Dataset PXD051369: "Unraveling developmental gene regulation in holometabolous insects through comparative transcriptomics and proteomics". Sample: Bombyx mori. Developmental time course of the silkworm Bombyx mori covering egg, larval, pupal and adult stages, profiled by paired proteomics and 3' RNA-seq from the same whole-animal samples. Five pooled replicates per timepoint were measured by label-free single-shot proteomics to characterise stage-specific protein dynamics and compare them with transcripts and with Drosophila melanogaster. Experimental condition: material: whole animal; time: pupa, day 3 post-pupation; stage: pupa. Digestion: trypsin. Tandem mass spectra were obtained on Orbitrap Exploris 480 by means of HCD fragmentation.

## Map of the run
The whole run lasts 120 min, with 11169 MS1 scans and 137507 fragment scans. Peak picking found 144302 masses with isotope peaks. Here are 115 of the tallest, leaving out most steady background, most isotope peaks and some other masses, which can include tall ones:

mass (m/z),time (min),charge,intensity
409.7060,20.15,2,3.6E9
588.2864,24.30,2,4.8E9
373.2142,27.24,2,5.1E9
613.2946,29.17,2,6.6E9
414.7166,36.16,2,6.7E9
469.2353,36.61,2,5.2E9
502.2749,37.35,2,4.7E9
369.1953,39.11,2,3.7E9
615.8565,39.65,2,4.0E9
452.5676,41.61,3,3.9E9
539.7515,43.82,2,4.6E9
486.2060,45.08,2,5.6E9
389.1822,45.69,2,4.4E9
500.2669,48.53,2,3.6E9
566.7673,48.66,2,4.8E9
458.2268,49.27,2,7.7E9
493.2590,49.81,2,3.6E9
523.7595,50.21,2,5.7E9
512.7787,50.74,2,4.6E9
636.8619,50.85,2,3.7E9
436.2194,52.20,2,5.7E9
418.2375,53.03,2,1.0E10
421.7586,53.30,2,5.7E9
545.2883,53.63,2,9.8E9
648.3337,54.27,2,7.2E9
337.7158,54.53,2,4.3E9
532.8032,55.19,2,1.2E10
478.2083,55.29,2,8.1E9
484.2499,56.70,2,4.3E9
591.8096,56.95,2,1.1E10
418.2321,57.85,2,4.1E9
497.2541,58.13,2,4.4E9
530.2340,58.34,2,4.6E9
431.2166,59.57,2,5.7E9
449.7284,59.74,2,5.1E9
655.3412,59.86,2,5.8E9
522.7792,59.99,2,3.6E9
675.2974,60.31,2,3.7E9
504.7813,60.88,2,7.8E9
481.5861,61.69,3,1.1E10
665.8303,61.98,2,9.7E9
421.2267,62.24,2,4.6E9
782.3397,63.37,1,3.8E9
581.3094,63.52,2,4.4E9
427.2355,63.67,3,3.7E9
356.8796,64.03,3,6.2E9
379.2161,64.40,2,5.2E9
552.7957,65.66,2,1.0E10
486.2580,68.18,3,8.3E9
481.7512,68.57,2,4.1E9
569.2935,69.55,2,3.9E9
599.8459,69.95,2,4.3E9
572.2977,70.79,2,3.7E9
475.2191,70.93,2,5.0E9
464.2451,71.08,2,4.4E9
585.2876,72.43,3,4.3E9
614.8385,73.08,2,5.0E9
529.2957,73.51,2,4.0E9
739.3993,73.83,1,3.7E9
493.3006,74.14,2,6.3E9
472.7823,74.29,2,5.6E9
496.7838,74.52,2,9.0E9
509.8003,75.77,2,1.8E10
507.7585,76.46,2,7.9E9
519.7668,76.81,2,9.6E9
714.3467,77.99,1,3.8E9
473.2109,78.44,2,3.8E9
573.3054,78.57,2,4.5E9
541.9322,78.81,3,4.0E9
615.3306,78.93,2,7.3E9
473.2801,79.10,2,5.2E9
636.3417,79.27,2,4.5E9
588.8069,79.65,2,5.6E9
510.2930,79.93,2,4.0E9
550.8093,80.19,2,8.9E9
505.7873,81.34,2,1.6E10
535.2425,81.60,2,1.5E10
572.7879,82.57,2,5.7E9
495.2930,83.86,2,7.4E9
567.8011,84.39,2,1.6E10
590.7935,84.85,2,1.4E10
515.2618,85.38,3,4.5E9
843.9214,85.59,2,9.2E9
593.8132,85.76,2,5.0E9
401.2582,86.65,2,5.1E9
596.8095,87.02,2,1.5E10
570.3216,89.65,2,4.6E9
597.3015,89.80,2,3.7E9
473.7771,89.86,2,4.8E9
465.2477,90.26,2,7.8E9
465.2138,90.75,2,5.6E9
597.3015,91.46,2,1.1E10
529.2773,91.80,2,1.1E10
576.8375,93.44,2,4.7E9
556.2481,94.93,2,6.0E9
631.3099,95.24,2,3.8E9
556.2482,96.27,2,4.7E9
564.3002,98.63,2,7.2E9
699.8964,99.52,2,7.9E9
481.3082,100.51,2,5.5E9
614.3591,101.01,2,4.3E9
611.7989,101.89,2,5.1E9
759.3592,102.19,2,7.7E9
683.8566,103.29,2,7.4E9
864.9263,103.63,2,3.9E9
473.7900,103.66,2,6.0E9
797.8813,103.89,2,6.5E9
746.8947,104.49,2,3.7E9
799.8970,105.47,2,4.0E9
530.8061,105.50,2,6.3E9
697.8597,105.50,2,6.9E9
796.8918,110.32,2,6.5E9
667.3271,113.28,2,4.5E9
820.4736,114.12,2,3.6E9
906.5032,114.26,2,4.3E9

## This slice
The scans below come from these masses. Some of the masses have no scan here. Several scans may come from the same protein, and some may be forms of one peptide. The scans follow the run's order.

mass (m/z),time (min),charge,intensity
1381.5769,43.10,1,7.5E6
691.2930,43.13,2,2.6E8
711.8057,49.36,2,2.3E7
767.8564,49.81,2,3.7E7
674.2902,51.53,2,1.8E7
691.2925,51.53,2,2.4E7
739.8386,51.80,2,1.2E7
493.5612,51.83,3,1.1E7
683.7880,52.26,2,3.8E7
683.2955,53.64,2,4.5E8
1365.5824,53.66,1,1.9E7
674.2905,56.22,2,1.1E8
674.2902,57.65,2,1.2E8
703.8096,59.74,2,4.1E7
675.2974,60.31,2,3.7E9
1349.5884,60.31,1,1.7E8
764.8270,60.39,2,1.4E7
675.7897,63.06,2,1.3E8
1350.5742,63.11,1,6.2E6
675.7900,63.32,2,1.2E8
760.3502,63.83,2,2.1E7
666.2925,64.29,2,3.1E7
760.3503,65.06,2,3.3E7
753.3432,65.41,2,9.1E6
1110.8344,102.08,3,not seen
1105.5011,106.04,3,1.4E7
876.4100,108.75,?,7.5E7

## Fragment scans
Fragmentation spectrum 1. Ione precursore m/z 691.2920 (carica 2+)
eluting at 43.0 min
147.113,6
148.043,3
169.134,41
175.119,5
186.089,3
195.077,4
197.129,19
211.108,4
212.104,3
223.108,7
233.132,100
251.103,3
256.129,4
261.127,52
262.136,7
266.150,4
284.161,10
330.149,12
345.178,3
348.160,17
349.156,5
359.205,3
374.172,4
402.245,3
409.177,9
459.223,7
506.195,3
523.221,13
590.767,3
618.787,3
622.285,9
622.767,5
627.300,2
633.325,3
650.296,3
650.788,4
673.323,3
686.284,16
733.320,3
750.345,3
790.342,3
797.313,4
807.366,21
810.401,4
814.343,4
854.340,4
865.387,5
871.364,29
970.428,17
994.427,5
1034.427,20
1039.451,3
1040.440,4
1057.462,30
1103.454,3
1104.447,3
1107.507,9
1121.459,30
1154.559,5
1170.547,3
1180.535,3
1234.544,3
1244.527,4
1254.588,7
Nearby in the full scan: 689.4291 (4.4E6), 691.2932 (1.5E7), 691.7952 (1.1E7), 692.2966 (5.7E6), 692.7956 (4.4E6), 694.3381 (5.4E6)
Marked peaks:
147.113 y1
409.177 y3
523.221 y4
686.284 y5
814.343 y6
871.364 y7
1034.427 y8
1121.459 y9
1234.544 y10
261.127 b2
348.160 b3
345.178 y3-CH4SO
459.223 y4-CH4SO
506.195 y4-NH3
622.285 y5-CH4SO
750.345 y6-CH4SO
797.313 y6-NH3
807.366 y7-CH4SO
854.340 y7-NH3
970.428 y8-CH4SO
1057.462 y9-CH4SO
1103.454 y9-H2O
1170.547 y10-CH4SO
197.129 b2-CH4SO
284.161 b3-CH4SO
330.149 b3-H2O
233.132 a2
186.089 GQ internal
223.108 SY-CO internal
251.103 SY internal
Proposed peptide: M(+15.99)LSYGQYNM(+15.99)DK - very high, 99%

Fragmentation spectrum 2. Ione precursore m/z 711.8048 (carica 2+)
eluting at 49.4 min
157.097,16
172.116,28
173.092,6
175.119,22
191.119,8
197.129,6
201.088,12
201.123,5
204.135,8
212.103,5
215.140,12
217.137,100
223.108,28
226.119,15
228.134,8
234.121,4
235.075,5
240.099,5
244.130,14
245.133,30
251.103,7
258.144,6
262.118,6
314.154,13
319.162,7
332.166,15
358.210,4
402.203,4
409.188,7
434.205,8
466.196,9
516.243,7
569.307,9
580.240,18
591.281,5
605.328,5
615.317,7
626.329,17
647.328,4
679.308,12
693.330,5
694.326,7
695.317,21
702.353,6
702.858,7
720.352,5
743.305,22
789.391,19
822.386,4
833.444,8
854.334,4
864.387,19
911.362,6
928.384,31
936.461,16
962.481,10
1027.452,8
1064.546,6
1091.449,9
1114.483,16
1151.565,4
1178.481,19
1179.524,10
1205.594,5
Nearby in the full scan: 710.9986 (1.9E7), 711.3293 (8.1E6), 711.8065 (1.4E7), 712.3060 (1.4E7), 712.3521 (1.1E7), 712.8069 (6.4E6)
Marked peaks:
204.135 y1
319.162 y2
466.196 y3
580.240 y4
743.305 y5
928.384 y7
1091.449 y8
1178.481 y9
245.133 b2
332.166 b3
516.243 y4-CH4SO
679.308 y5-CH4SO
854.334 y6-NH3
864.387 y7-CH4SO
911.362 y7-NH3
1027.452 y8-CH4SO
1114.483 y9-CH4SO
314.154 b3-H2O
217.137 a2
Proposed peptide: MLSYGQYNM(+15.99)DK(+57.02) - moderate, 70%

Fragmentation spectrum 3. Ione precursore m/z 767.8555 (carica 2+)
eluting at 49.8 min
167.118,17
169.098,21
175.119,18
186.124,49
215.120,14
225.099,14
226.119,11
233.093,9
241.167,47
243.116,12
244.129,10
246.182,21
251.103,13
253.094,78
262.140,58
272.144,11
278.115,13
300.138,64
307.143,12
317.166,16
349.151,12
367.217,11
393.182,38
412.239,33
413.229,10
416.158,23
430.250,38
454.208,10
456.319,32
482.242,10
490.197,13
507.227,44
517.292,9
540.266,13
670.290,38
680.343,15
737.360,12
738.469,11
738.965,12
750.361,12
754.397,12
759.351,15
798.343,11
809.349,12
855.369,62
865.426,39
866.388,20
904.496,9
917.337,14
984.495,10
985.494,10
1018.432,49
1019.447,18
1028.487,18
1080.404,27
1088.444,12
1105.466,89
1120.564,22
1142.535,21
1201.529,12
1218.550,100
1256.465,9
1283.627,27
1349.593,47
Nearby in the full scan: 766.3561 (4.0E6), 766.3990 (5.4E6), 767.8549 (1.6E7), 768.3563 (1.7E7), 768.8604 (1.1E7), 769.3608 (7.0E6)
Marked peaks:
262.140 y2
393.182 y3
507.227 y4
670.290 y5
798.343 y6
855.369 y7
1018.432 y8
1105.466 y9
1218.550 y10
1349.593 y11
186.124 b1
317.166 b2
430.250 b3
680.343 b5
737.360 b6
865.426 b7
1028.487 b8
1142.535 b9
244.129 y2-H2O
490.197 y4-NH3
1088.444 y9-NH3
1201.529 y10-NH3
300.138 b2-NH3
412.239 b3-H2O
759.351 parent-NH3 2+
233.093 SY-H2O internal
251.103 SY internal
278.115 YN internal
349.151 YGQ internal
Proposed peptide: (+57.02)-KMLSYGQYNMDK - low, 45%; K(+57.02)MLSYGQYNMDK - low, 40%

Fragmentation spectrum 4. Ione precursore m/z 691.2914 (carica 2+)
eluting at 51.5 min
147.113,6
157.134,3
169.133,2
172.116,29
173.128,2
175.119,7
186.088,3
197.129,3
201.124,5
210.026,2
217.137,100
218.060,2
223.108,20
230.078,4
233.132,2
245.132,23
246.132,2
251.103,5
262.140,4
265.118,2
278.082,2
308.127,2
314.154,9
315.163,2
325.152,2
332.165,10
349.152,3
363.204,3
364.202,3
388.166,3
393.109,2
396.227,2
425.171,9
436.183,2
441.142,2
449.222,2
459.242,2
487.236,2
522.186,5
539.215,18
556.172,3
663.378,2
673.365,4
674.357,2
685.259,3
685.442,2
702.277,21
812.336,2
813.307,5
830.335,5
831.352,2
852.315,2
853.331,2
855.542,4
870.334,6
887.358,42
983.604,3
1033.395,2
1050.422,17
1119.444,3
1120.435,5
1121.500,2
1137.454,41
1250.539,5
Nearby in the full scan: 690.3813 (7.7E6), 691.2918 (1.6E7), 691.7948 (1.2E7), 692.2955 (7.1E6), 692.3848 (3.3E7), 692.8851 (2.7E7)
Marked peaks:
147.113 y1
262.140 y2
425.171 y3
539.215 y4
702.277 y5
830.335 y6
887.358 y7
1050.422 y8
1137.454 y9
1250.539 y10
245.132 b2
332.165 b3
522.186 y4-NH3
813.307 y6-NH3
870.334 y7-NH3
1033.395 y8-NH3
1119.444 y9-H2O
314.154 b3-H2O
217.137 a2
173.128 LS-CO internal
186.088 GQ internal
201.124 LS internal
223.108 SY-CO internal
251.103 SY internal
278.082 NM(+31.99) internal
308.127 SYG internal
349.152 YGQ internal
393.109 NM(+31.99)D internal
436.183 SYGQ internal
441.142 YNM(+31.99) internal
556.172 YNM(+31.99)D internal
Proposed peptide: MLSYGQYNM(+31.99)DK - high, 90%

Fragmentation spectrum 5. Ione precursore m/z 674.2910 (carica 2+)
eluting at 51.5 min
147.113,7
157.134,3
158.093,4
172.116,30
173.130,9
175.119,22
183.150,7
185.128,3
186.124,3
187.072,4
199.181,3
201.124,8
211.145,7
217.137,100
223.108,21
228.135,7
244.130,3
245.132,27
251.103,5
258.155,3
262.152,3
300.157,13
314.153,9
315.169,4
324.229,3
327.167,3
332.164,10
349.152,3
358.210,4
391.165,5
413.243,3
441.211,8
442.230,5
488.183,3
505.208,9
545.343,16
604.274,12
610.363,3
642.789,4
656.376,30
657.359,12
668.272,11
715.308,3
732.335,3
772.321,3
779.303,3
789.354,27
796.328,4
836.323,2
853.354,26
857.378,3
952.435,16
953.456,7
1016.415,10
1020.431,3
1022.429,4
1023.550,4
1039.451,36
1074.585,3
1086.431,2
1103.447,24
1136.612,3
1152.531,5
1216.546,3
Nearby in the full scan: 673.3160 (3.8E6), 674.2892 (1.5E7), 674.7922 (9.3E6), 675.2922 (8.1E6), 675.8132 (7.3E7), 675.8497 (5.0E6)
Relative to scan 4, the neutral mass is about 34.00 Da lighter. The peaks in common include scan 4's b2, b3 and y1. Moved by the same mass: that scan's y3 to 391.165, y4 to 505.208, y5 to 668.272, y6 to 796.328, y7 to 853.354.
Marked peaks:
147.113 y1
244.130 y2
391.165 y3
505.208 y4
668.272 y5
796.328 y6
853.354 y7
1016.415 y8
1103.447 y9
245.132 b2
332.164 b3
327.167 y3-CH4SO
441.211 y4-CH4SO
488.183 y4-NH3
604.274 y5-CH4SO
732.335 y6-CH4SO
779.303 y6-NH3
789.354 y7-CH4SO
836.323 y7-NH3
1039.451 y9-CH4SO
1152.531 y10-CH4SO
314.153 b3-H2O
1086.431 b9-H2O
217.137 a2
173.130 LS-CO internal
201.124 LS internal
223.108 SY-CO internal
251.103 SY internal
349.152 YGQ internal
Proposed peptide: MLSYGQYNM(+15.99)D(-18.01)K - high, 90%

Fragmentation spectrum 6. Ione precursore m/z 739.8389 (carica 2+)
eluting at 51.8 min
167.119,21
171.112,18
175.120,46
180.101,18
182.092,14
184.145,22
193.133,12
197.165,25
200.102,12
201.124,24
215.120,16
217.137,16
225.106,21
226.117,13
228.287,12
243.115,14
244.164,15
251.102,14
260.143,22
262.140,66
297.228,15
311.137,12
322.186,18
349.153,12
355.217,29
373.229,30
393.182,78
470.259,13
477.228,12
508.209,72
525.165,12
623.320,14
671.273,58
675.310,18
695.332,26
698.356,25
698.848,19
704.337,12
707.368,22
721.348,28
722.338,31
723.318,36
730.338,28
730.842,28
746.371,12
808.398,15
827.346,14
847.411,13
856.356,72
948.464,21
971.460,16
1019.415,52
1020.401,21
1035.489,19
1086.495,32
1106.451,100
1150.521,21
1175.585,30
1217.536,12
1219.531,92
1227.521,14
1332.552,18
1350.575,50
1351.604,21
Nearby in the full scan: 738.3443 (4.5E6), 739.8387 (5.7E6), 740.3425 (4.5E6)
Marked peaks:
262.140 y2
393.182 y3
508.209 y4
671.273 y5
856.356 y7
1019.415 y8
1106.451 y9
1219.531 y10
1350.575 y11
260.143 b2
373.229 b3
623.320 b5
808.398 b7
971.460 b8
1086.495 b9
1217.536 b10
1332.552 b11
243.115 b2-NH3
355.217 b3-H2O
477.228 b8-H2O 2+
201.124 LS internal
251.102 SY internal
349.153 YGQ internal
525.165 YN(+0.98)MD internal
Proposed peptide: KMLSYGQYN(+0.98)MDK - very high, 99%

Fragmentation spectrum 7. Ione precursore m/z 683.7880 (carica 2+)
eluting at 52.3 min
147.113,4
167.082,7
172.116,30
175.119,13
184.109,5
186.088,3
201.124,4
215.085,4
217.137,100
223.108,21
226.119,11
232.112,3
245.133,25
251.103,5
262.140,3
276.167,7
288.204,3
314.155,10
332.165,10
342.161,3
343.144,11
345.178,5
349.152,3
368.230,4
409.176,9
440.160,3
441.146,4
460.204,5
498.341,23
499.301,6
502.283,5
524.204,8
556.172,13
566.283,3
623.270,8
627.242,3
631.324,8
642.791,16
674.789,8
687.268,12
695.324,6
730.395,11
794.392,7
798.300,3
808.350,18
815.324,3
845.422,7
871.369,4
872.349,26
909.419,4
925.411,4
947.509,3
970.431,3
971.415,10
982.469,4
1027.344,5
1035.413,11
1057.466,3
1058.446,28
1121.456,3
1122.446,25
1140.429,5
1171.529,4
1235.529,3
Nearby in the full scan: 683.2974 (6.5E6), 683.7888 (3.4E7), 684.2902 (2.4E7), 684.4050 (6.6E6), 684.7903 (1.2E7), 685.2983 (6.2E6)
Against scan 5, this peptide measures about 18.99 Da heavier. Recurring here: scan 5's b2, b3 and y1. Shifted by that mass: that scan's y4 to 524.204, y5 to 687.268, y6 to 815.324, y7 to 872.349, y8 to 1035.413.
Marked peaks:
147.113 y1
262.140 y2
409.176 y3
524.204 y4
687.268 y5
815.324 y6
872.349 y7
1035.413 y8
1122.446 y9
1235.529 y10
245.133 b2
332.165 b3
345.178 y3-CH4SO
460.204 y4-CH4SO
623.270 y5-CH4SO
798.300 y6-NH3
808.350 y7-CH4SO
971.415 y8-CH4SO
1058.446 y9-CH4SO
1171.529 y10-CH4SO
314.155 b3-H2O
217.137 a2
674.789 parent-H2O 2+
186.088 GQ internal
201.124 LS internal
223.108 SY-CO internal
251.103 SY internal
349.152 YGQ internal
Proposed peptide: MLSYGQYN(+0.98)M(+15.99)DK - very high, 99%

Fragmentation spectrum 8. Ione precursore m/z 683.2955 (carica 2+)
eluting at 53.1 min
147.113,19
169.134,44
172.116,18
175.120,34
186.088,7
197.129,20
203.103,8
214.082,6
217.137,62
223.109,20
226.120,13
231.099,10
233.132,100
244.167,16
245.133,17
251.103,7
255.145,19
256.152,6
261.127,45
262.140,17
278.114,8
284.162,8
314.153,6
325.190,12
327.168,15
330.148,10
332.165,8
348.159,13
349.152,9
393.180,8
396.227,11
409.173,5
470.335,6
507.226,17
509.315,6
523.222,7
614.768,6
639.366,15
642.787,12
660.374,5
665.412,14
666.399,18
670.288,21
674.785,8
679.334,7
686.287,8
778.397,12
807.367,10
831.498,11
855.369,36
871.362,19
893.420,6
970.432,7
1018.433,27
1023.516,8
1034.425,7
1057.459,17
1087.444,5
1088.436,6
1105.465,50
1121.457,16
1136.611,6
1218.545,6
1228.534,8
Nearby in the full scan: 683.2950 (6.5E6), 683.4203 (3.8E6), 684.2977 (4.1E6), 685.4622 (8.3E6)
Relative to scan 1, this peptide measures about 15.99 Da lighter. Shared peaks include scan 1's b2, b3 and y1. Moved by the same mass: scan 1's y3 to 393.180, y4 to 507.226, y5 to 670.288, y7 to 855.369, y8 to 1018.433.
Marked peaks:
147.113 y1
262.140 y2
393.180 y3
507.226 y4
670.288 y5
855.369 y7
1018.433 y8
1105.465 y9
1218.545 y10
261.127 b2
348.159 b3
1087.444 y9-H2O
1088.436 y9-NH3
197.129 b2-CH4SO
284.162 b3-CH4SO
330.148 b3-H2O
233.132 a2
674.785 parent-NH3 2+
349.152 YGQ internal
Proposed peptide: M(+15.99)LSYGQYNMDK - very high, 99%

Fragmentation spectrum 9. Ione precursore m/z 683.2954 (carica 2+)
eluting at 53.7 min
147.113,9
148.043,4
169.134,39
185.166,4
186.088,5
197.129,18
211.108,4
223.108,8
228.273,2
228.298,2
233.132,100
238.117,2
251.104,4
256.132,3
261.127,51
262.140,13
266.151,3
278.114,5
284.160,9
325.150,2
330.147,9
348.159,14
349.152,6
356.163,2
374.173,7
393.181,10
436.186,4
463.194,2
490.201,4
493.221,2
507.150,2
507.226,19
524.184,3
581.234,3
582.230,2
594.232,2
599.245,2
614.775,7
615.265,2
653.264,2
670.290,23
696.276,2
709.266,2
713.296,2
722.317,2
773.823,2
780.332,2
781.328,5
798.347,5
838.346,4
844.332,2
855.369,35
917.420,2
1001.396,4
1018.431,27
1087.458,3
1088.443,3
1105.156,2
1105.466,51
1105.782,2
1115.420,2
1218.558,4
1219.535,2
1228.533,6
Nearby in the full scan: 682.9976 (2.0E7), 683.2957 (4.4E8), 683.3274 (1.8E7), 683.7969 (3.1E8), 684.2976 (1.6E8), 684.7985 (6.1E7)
The same precursor as scan 8. Recurring here: that scan's y2, y3, y4, y5, y7, y8, y9 and y10.
Marked peaks:
147.113 y1
262.140 y2
393.181 y3
507.226 y4
670.290 y5
798.347 y6
855.369 y7
1018.431 y8
1105.466 y9
1218.558 y10
261.127 b2
348.159 b3
490.201 y4-NH3
653.264 y5-NH3
780.332 y6-H2O
781.328 y6-NH3
838.346 y7-NH3
1001.396 y8-NH3
1087.458 y9-H2O
1088.443 y9-NH3
197.129 b2-CH4SO
284.160 b3-CH4SO
330.147 b3-H2O
233.132 a2
186.088 GQ internal
223.108 SY-CO internal
251.104 SY internal
278.114 YN internal
349.152 YGQ internal
436.186 SYGQ internal
463.194 GQYN internal
524.184 YNMD internal
Proposed peptide: M(+15.99)LSYGQYNMDK - very high, 99%

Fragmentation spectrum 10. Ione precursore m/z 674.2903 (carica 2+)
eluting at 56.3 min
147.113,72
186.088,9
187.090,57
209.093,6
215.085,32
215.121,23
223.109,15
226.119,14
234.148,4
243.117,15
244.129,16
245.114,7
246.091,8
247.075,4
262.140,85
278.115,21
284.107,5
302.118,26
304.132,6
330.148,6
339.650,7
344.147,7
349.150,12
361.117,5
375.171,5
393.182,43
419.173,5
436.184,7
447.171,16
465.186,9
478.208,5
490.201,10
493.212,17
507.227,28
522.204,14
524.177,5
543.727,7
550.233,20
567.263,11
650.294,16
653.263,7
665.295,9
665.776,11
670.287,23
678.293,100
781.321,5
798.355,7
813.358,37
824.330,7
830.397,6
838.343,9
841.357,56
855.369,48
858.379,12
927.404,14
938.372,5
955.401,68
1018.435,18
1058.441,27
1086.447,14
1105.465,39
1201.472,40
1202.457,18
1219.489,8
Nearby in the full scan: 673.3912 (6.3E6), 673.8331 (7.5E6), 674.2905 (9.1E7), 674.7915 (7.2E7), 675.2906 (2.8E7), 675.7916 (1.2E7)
Marked peaks: no assignments
Proposed peptide: none found

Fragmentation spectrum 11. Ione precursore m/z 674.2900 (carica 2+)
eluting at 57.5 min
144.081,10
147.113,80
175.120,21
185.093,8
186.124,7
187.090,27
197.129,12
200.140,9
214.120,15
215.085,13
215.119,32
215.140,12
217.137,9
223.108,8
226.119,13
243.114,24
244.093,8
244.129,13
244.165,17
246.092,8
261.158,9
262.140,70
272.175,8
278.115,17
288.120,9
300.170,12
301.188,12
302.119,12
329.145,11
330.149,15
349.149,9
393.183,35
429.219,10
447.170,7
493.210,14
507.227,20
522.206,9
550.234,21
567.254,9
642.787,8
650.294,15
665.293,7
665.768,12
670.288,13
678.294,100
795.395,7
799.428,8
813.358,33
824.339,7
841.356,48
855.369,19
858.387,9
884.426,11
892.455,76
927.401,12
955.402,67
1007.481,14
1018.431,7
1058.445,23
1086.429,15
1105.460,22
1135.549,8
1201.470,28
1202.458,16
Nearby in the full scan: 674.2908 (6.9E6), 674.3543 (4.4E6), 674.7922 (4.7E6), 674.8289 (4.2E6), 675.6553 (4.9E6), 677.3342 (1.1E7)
Marked peaks: no assignments
Proposed peptide: unknown

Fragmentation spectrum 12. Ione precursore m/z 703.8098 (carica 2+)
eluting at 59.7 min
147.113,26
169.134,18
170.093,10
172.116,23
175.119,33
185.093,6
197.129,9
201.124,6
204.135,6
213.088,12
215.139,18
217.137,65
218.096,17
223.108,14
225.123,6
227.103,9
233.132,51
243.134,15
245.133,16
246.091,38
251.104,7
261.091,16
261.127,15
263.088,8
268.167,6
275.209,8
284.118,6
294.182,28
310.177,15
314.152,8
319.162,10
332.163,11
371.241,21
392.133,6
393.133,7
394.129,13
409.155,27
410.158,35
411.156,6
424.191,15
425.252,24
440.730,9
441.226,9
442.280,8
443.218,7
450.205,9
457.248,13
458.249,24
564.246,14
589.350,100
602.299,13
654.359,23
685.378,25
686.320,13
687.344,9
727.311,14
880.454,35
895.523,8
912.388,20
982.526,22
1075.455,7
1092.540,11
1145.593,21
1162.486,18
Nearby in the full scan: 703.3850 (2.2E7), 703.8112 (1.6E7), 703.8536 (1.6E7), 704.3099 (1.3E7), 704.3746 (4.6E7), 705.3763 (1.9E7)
Marked peaks:
147.113 y1
319.162 y2
450.205 y3
564.246 y4
727.311 y5
912.388 y7
1075.455 y8
1162.486 y9
245.133 b2
332.163 b3
314.152 b3-H2O
217.137 a2
Proposed peptide: MLSYGQYNMD(+57.02)K - low, 40%; MLSYGQYNMDK(+57.02) - very low, 30%

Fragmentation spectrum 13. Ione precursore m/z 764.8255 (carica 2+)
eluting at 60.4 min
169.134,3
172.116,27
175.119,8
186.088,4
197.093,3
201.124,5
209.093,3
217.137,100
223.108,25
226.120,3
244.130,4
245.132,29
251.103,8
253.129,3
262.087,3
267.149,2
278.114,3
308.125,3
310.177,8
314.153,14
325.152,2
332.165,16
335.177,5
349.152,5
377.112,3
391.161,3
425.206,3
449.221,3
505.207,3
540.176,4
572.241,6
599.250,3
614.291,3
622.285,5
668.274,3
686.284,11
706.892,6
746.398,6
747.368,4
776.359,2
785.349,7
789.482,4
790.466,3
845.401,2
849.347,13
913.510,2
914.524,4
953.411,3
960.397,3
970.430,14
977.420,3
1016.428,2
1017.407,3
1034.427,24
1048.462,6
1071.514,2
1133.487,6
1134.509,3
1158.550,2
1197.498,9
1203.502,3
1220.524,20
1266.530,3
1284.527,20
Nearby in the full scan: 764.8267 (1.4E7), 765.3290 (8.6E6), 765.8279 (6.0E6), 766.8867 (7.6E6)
Compared with scan 7, the neutral mass is about 162.08 Da heavier. Shared peaks include scan 7's b2 and b3. Moved by the same mass: that scan's y4 to 686.284 (y5 here), y5 to 849.347 (y6 here), y7 to 1034.427 (y8 here), y8 to 1197.498 (y9 here), y9 to 1284.527 (y10 here).
Marked peaks:
310.177 y2
425.206 y3
572.241 y4
686.284 y5
849.347 y6
1034.427 y8
1197.498 y9
599.250 y9 2+
1284.527 y10
245.132 b2
332.165 b3
622.285 y5-CH4SO
668.274 y5-H2O
785.349 y6-CH4SO
970.430 y8-CH4SO
1016.428 y8-H2O
1017.407 y8-NH3
1133.487 y9-CH4SO
1220.524 y10-CH4SO
314.153 b3-H2O
217.137 a2
186.088 GQ internal
201.124 LS internal
223.108 SY-CO internal
244.130 DK internal
251.103 SY internal
262.087 NM(+15.99) internal
278.114 YN internal
308.125 SYG internal
349.152 YGQ internal
377.112 NM(+15.99)D internal
505.207 NM(+15.99)DK internal
540.176 YNM(+15.99)D internal
Proposed peptide: MLSYGQYNM(+15.99)DKY - very high, 99%

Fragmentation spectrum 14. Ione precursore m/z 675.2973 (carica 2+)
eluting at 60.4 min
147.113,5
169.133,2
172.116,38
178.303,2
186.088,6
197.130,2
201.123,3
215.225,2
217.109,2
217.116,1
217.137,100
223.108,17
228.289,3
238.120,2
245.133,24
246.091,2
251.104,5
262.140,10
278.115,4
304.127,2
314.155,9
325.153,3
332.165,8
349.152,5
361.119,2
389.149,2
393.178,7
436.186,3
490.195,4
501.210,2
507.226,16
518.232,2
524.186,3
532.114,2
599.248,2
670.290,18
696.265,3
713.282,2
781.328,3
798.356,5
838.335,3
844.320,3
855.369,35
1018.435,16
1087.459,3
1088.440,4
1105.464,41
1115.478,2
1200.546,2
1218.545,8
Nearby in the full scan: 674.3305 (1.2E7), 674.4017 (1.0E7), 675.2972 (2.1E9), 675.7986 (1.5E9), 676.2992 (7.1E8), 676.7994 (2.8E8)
Compared with scan 9, this peptide measures about 16.00 Da lighter. The peaks in common include scan 9's y3, y4, y5, y6, y7, y8, y9 and y10. Moved by the same mass: scan 9's b2 to 245.133, b3 to 332.165.
Marked peaks:
147.113 y1
262.140 y2
393.178 y3
507.226 y4
670.290 y5
798.356 y6
855.369 y7
1018.435 y8
1105.464 y9
1218.545 y10
245.133 b2
332.165 b3
490.195 y4-NH3
781.328 y6-NH3
838.335 y7-NH3
501.210 y8-NH3 2+
1087.459 y9-H2O
1200.546 y10-H2O
314.155 b3-H2O
217.137 a2
186.088 GQ internal
201.123 LS internal
223.108 SY-CO internal
246.091 NM internal
251.104 SY internal
278.115 YN internal
349.152 YGQ internal
361.119 NMD internal
436.186 SYGQ internal
524.186 YNMD internal
Proposed peptide: MLSYGQYNMDK - very high, 99%

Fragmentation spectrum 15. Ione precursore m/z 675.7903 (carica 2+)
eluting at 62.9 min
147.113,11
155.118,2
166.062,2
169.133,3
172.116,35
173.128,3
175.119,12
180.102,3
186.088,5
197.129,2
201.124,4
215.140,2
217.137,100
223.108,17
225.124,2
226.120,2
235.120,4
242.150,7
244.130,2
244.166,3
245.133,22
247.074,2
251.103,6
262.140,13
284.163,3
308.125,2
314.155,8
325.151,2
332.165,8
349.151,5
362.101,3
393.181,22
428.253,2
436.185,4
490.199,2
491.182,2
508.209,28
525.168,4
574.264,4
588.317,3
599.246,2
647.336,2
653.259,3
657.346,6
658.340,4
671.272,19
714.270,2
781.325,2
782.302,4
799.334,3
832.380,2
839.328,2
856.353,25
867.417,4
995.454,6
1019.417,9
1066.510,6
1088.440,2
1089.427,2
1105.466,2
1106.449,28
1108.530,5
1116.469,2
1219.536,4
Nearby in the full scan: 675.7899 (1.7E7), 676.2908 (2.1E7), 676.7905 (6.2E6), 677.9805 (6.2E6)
Against scan 14, this peptide measures about 0.99 Da heavier. Shared peaks include that scan's b2, b3, y1, y2 and y3. Moved by the same mass: that scan's y4 to 508.209, y5 to 671.272, y6 to 799.334, y7 to 856.353, y8 to 1019.417.
Marked peaks:
147.113 y1
262.140 y2
393.181 y3
508.209 y4
671.272 y5
799.334 y6
856.353 y7
1019.417 y8
1106.449 y9
1219.536 y10
245.133 b2
332.165 b3
244.130 y2-H2O
490.199 y4-H2O
491.182 y4-NH3
653.259 y5-H2O
781.325 y6-H2O
782.302 y6-NH3
839.328 y7-NH3
1088.440 y9-H2O
314.155 b3-H2O
217.137 a2
173.128 LS-CO internal
186.088 GQ internal
201.124 LS internal
223.108 SY-CO internal
247.074 N(+0.98)M internal
251.103 SY internal
308.125 SYG internal
349.151 YGQ internal
362.101 N(+0.98)MD internal
436.185 SYGQ internal
525.168 YN(+0.98)MD internal
Proposed peptide: MLSYGQYN(+0.98)MDK - very high, 99%

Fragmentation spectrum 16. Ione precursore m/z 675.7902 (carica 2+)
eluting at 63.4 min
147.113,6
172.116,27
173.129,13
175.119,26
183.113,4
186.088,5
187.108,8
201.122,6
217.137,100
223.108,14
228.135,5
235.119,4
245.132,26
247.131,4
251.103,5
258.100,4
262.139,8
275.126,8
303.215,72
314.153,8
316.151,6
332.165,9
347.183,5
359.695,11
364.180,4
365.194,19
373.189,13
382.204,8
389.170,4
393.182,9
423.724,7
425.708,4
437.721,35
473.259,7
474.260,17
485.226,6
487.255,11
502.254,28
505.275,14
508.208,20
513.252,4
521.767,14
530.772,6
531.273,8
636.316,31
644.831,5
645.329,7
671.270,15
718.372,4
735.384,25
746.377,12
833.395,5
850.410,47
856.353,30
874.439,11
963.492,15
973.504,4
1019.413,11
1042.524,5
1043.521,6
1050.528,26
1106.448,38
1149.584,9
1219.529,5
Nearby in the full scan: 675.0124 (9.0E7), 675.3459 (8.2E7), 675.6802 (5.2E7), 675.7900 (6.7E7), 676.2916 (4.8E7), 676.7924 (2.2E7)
Same precursor as scan 15. The peaks in common include that scan's y2, y3, y4, y5, y7, y8, y9 and y10.
Marked peaks:
147.113 y1
262.139 y2
393.182 y3
508.208 y4
671.270 y5
856.353 y7
1019.413 y8
1106.448 y9
1219.529 y10
245.132 b2
332.165 b3
314.153 b3-H2O
217.137 a2
Proposed peptide: MLSYGQYN(+0.98)MDK - very high, 99%

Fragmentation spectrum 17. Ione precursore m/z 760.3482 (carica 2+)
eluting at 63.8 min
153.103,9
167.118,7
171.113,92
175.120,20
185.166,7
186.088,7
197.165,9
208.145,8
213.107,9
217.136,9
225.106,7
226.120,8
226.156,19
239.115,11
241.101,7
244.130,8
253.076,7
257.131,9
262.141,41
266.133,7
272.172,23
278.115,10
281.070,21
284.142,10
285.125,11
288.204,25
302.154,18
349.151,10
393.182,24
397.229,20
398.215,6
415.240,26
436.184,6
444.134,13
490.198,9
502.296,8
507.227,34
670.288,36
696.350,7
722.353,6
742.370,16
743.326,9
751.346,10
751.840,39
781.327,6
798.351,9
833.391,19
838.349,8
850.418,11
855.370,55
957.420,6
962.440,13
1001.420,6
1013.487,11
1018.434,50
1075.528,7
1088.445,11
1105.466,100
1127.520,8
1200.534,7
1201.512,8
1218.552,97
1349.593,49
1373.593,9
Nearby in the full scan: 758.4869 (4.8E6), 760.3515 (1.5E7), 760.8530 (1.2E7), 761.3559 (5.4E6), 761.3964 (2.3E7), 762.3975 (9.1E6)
Compared with scan 6, the neutral mass is about 41.02 Da heavier. Shared peaks include that scan's y2 and y3. Moved by the same mass: that scan's b9 to 1127.520, b11 to 1373.593.
Marked peaks:
262.141 y2
393.182 y3
507.227 y4
670.288 y5
798.351 y6
855.370 y7
1018.434 y8
1105.466 y9
1218.552 y10
1349.593 y11
171.113 b1
302.154 b2
415.240 b3
722.353 b6
850.418 b7
1013.487 b8
1127.520 b9
1373.593 b11
244.130 y2-H2O
490.198 y4-NH3
781.327 y6-NH3
838.349 y7-NH3
1088.445 y9-NH3
1200.534 y10-H2O
284.142 b2-H2O
285.125 b2-NH3
397.229 b3-H2O
398.215 b3-NH3
833.391 b7-NH3
751.346 parent-H2O 2+
751.840 parent-NH3 2+
186.088 GQ internal
278.115 YN internal
349.151 YGQ internal
436.184 SYGQ internal
Proposed peptide: (+42.01)-KMLSYGQYNMDK - high, 90%

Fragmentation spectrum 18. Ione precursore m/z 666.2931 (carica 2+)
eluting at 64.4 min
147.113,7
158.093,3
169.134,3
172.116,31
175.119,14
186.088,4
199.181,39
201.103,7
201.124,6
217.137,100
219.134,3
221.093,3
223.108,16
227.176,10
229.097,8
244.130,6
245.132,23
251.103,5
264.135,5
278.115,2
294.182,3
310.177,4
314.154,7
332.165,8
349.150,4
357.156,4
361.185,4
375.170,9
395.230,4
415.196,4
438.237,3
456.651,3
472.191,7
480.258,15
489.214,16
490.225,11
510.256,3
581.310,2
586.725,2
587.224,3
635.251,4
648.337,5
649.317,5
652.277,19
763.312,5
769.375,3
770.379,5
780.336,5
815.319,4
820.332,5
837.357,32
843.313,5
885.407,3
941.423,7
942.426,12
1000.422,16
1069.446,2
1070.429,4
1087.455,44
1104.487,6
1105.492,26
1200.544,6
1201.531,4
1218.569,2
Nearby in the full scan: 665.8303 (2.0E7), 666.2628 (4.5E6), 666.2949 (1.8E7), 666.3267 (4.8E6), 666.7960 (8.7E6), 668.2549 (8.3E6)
Against scan 5, the neutral mass is about 16.00 Da lighter. Recurring here: that scan's b2, b3, y1 and y2. Moved by the same mass: that scan's y3 to 375.170, y4 to 489.214, y5 to 652.277, y6 to 780.336, y7 to 837.357.
Marked peaks:
147.113 y1
244.130 y2
375.170 y3
489.214 y4
652.277 y5
780.336 y6
837.357 y7
1000.422 y8
1087.455 y9
1200.544 y10
245.132 b2
332.165 b3
357.156 y3-H2O
472.191 y4-NH3
635.251 y5-NH3
763.312 y6-NH3
820.332 y7-NH3
1069.446 y9-H2O
314.154 b3-H2O
217.137 a2
158.093 GQ-CO internal
186.088 GQ internal
201.124 LS internal
221.093 YG internal
223.108 SY-CO internal
251.103 SY internal
278.115 YN internal
349.150 YGQ internal
Proposed peptide: MLSYGQYNMD(-18.01)K - high, 90%

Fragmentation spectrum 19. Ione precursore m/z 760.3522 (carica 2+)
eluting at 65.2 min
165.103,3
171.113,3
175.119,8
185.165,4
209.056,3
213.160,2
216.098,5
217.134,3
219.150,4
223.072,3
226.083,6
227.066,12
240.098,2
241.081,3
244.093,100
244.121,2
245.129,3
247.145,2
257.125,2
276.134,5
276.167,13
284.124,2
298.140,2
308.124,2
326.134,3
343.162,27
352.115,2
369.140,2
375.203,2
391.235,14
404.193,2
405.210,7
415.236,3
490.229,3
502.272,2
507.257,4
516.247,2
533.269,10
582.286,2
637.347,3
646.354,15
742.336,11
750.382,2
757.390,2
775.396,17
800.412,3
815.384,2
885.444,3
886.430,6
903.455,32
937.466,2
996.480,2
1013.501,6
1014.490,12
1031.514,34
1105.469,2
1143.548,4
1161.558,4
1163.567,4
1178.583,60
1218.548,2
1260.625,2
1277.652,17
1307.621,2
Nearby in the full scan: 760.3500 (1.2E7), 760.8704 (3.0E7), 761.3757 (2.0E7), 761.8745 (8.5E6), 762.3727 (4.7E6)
Marked peaks: no assignments
Proposed peptide: no peptide assigned

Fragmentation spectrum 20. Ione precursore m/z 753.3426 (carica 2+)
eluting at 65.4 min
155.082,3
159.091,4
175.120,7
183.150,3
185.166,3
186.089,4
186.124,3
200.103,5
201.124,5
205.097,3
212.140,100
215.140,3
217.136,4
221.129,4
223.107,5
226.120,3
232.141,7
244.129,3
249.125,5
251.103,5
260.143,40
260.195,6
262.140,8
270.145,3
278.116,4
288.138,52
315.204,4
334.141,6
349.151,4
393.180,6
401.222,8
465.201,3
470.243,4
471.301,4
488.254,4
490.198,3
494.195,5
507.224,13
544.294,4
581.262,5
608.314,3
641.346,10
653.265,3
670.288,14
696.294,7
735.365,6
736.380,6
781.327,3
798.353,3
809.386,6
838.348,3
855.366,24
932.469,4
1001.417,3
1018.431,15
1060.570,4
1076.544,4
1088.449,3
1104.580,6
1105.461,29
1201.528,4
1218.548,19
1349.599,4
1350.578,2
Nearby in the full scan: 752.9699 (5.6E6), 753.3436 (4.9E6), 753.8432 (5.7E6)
Against scan 17, this peptide measures about 14.01 Da lighter. Shared peaks include scan 17's y4, y5, y6, y7, y8, y9, y10 and y11. Moved by the same mass: scan 17's b2 to 288.138, b3 to 401.222.
Marked peaks:
262.140 y2
393.180 y3
507.224 y4
670.288 y5
798.353 y6
855.366 y7
1018.431 y8
1105.461 y9
1218.548 y10
1349.599 y11
288.138 b2
401.222 b3
488.254 b4
244.129 y2-H2O
490.198 y4-NH3
653.265 y5-NH3
838.348 y7-NH3
1201.528 y10-NH3
470.243 b4-H2O
260.143 a2
186.089 GQ internal
201.124 LS internal
223.107 SY-CO internal
251.103 SY internal
278.116 YN internal
349.151 YGQ internal
Proposed peptide: (+27.99)-KMLSYGQYNMDK - moderate, 75%; K(+27.99)MLSYGQYNMDK - very low, 15%

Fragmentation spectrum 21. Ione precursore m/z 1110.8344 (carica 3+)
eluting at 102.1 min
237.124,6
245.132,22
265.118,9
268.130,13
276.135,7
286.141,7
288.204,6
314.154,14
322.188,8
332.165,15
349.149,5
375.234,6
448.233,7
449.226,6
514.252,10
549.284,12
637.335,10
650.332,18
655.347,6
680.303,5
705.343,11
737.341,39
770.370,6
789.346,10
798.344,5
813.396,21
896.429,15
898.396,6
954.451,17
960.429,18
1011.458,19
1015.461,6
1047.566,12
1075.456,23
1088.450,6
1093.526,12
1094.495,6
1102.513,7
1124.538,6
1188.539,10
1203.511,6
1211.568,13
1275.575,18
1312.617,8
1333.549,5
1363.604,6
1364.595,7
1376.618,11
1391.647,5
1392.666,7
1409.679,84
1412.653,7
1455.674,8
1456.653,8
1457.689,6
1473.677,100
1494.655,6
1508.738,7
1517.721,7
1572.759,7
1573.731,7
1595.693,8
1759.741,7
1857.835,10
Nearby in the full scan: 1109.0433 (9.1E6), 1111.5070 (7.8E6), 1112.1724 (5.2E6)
Marked peaks:
288.204 y2
448.233 y3
549.284 y4
650.332 y5
813.396 y6
960.429 y7
1075.456 y8
1188.539 y9
1275.575 y10
1376.618 y11
1473.677 y12
737.341 y12 2+
1572.759 y13
245.132 b2
332.165 b3
680.303 b6
1088.450 b9
1494.655 b12
1595.693 b13
798.344 b13 2+
1857.835 b15
896.429 y7-CH4SO
1011.458 y8-CH4SO
1124.538 y9-CH4SO
1211.568 y10-CH4SO
1312.617 y11-CH4SO
1409.679 y12-CH4SO
1455.674 y12-H2O
1456.653 y12-NH3
705.343 y12-CH4SO 2+
1508.738 y13-CH4SO
314.154 b3-H2O
789.346 b13-H2O 2+
237.124 YT-CO internal
265.118 YT internal
268.130 PTS-H2O internal
286.141 PTS internal
349.149 YGQ internal
514.252 PTSLD internal
Proposed peptide: MLSYGQYNMDKYTYVPTSLDM(+15.99)YTTC(+57.02)LR - very high, 99%

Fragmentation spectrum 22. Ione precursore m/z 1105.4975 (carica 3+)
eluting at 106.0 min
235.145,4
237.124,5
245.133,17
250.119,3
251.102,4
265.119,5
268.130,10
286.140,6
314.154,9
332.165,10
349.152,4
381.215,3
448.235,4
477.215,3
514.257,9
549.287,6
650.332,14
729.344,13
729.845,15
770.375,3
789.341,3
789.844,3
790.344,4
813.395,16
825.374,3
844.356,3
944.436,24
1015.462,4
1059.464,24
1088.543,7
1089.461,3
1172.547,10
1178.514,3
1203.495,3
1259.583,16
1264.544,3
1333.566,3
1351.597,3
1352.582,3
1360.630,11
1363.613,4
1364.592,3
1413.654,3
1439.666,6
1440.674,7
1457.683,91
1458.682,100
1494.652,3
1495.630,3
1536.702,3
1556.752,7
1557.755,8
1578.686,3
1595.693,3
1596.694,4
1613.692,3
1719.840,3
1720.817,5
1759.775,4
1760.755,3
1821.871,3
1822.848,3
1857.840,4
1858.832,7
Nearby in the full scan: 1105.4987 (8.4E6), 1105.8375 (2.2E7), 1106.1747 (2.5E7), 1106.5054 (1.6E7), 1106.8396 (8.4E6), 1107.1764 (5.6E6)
Against scan 21, this peptide measures about 16.01 Da lighter. Shared peaks include scan 21's b3, b12, b13, b15, y3, y4, y5 and y6. Moved by the same mass: scan 21's y7 to 944.436, y8 to 1059.464, y9 to 1172.547, y10 to 1259.583, y11 to 1360.630.
Marked peaks:
448.235 y3
549.287 y4
650.332 y5
813.395 y6
944.436 y7
1059.464 y8
1172.547 y9
1259.583 y10
1360.630 y11
1457.683 y12
729.344 y12 2+
1556.752 y13
245.133 b2
332.165 b3
1203.495 b10
1494.652 b12
1595.693 b13
1857.840 b15
1439.666 y12-H2O
314.154 b3-H2O
477.215 b4-H2O
789.341 b13-H2O 2+
789.844 b13-NH3 2+
237.124 YT-CO internal
251.102 SY internal
265.119 YT internal
268.130 PTS-H2O internal
286.140 PTS internal
349.152 YGQ internal
514.257 PTSLD internal
729.845 y12 2+ isotope
790.344 b13-NH3 2+ isotope
1440.674 y12-H2O isotope
1458.682 y12 isotope
1557.755 y13 isotope
1596.694 b13 isotope
1858.832 b15 isotope
Proposed peptide: MLSYGQYNMDKYTYVPTSLDMYTTC(+57.02)LR - very high, 99%

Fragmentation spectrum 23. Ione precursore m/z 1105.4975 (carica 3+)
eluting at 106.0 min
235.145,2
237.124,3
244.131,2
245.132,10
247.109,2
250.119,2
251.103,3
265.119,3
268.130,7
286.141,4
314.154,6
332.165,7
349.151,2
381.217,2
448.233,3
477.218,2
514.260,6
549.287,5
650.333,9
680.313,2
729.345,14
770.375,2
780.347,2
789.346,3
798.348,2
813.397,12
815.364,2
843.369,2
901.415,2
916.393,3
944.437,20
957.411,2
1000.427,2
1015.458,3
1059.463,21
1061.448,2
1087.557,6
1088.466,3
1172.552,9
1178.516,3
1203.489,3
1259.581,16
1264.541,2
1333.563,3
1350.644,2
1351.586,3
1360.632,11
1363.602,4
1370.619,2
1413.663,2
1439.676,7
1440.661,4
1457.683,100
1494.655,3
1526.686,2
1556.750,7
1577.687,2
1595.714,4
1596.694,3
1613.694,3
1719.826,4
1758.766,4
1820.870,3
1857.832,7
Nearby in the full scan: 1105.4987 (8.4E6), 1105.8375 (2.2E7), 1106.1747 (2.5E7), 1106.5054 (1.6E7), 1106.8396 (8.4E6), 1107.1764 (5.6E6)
Same precursor as scan 22 and at about the same time. Shared peaks include that scan's y7, y8, y9, y10, y11, y12, y12 2+ and y13.
Marked peaks:
448.233 y3
549.287 y4
650.333 y5
813.397 y6
944.437 y7
1059.463 y8
1172.552 y9
1259.581 y10
1360.632 y11
1457.683 y12
729.345 y12 2+
1556.750 y13
1719.826 y14
1820.870 y15
245.132 b2
332.165 b3
680.313 b6
843.369 b7
957.411 b8
1088.466 b9
1203.489 b10
1494.655 b12
1595.714 b13
798.348 b13 2+
1758.766 b14
1857.832 b15
1439.676 y12-H2O
1440.661 y12-NH3
770.375 y13-NH3 2+
1526.686 y25-H2O 2+
314.154 b3-H2O
477.218 b4-H2O
1577.687 b13-H2O
789.346 b13-H2O 2+
237.124 YT-CO internal
244.131 DK internal
247.109 YT-H2O internal
251.103 SY internal
265.119 YT internal
268.130 PTS-H2O internal
286.141 PTS internal
349.151 YGQ internal
Proposed peptide: MLSYGQYNMDKYTYVPTSLDMYTTC(+57.02)LR - very high, 99%

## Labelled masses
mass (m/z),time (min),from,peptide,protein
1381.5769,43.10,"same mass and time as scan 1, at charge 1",M(+15.99)LSYGQYNM(+15.99)DK,SP1
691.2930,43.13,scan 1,M(+15.99)LSYGQYNM(+15.99)DK,SP1
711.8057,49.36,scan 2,MLSYGQYNM(+15.99)DK(+57.02) (uncertain),"SP1, if the peptide is right"
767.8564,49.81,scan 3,(+57.02)-KMLSYGQYNMDK (site uncertain),SP1
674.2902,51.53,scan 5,MLSYGQYNM(+15.99)D(-18.01)K,SP1
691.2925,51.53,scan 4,MLSYGQYNM(+31.99)DK,SP1
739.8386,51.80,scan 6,KMLSYGQYN(+0.98)MDK,SP1
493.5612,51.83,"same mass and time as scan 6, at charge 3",KMLSYGQYN(+0.98)MDK,SP1
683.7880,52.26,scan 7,MLSYGQYN(+0.98)M(+15.99)DK,SP1
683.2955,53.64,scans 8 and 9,M(+15.99)LSYGQYNMDK,SP1
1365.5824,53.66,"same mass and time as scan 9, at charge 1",M(+15.99)LSYGQYNMDK,SP1
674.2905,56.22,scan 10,unknown,-
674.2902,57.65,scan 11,unknown,-
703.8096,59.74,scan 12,MLSYGQYNMD(+57.02)K (only a guess),"SP1, if the peptide is right"
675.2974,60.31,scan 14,MLSYGQYNMDK,SP1
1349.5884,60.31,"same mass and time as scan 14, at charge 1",MLSYGQYNMDK,SP1
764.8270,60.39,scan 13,MLSYGQYNM(+15.99)DKY,SP1
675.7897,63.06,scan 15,MLSYGQYN(+0.98)MDK,SP1
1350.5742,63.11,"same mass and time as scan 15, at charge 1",MLSYGQYN(+0.98)MDK,SP1
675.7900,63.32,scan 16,MLSYGQYN(+0.98)MDK,SP1
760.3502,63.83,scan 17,(+42.01)-KMLSYGQYNMDK,SP1
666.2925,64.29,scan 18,MLSYGQYNMD(-18.01)K,SP1
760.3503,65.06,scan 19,unknown,-
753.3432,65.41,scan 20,(+27.99)-KMLSYGQYNMDK (site uncertain),SP1
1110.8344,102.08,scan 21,MLSYGQYNMDKYTYVPTSLDM(+15.99)YTTC(+57.02)LR,SP1
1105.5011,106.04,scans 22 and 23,MLSYGQYNMDKYTYVPTSLDMYTTC(+57.02)LR,SP1
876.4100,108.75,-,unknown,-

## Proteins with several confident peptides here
- Scans 1, 3, 4, 5, 6, 7, 8, 9, 13, 14, 15, 16, 17, 18, 20, 21, 22 and 23: 4 peptides of Sex-specific storage-protein 1 (SP1, P09179). These scans cover residues 398-425 of its 747 residues. Scans 2 and 12 may belong here too.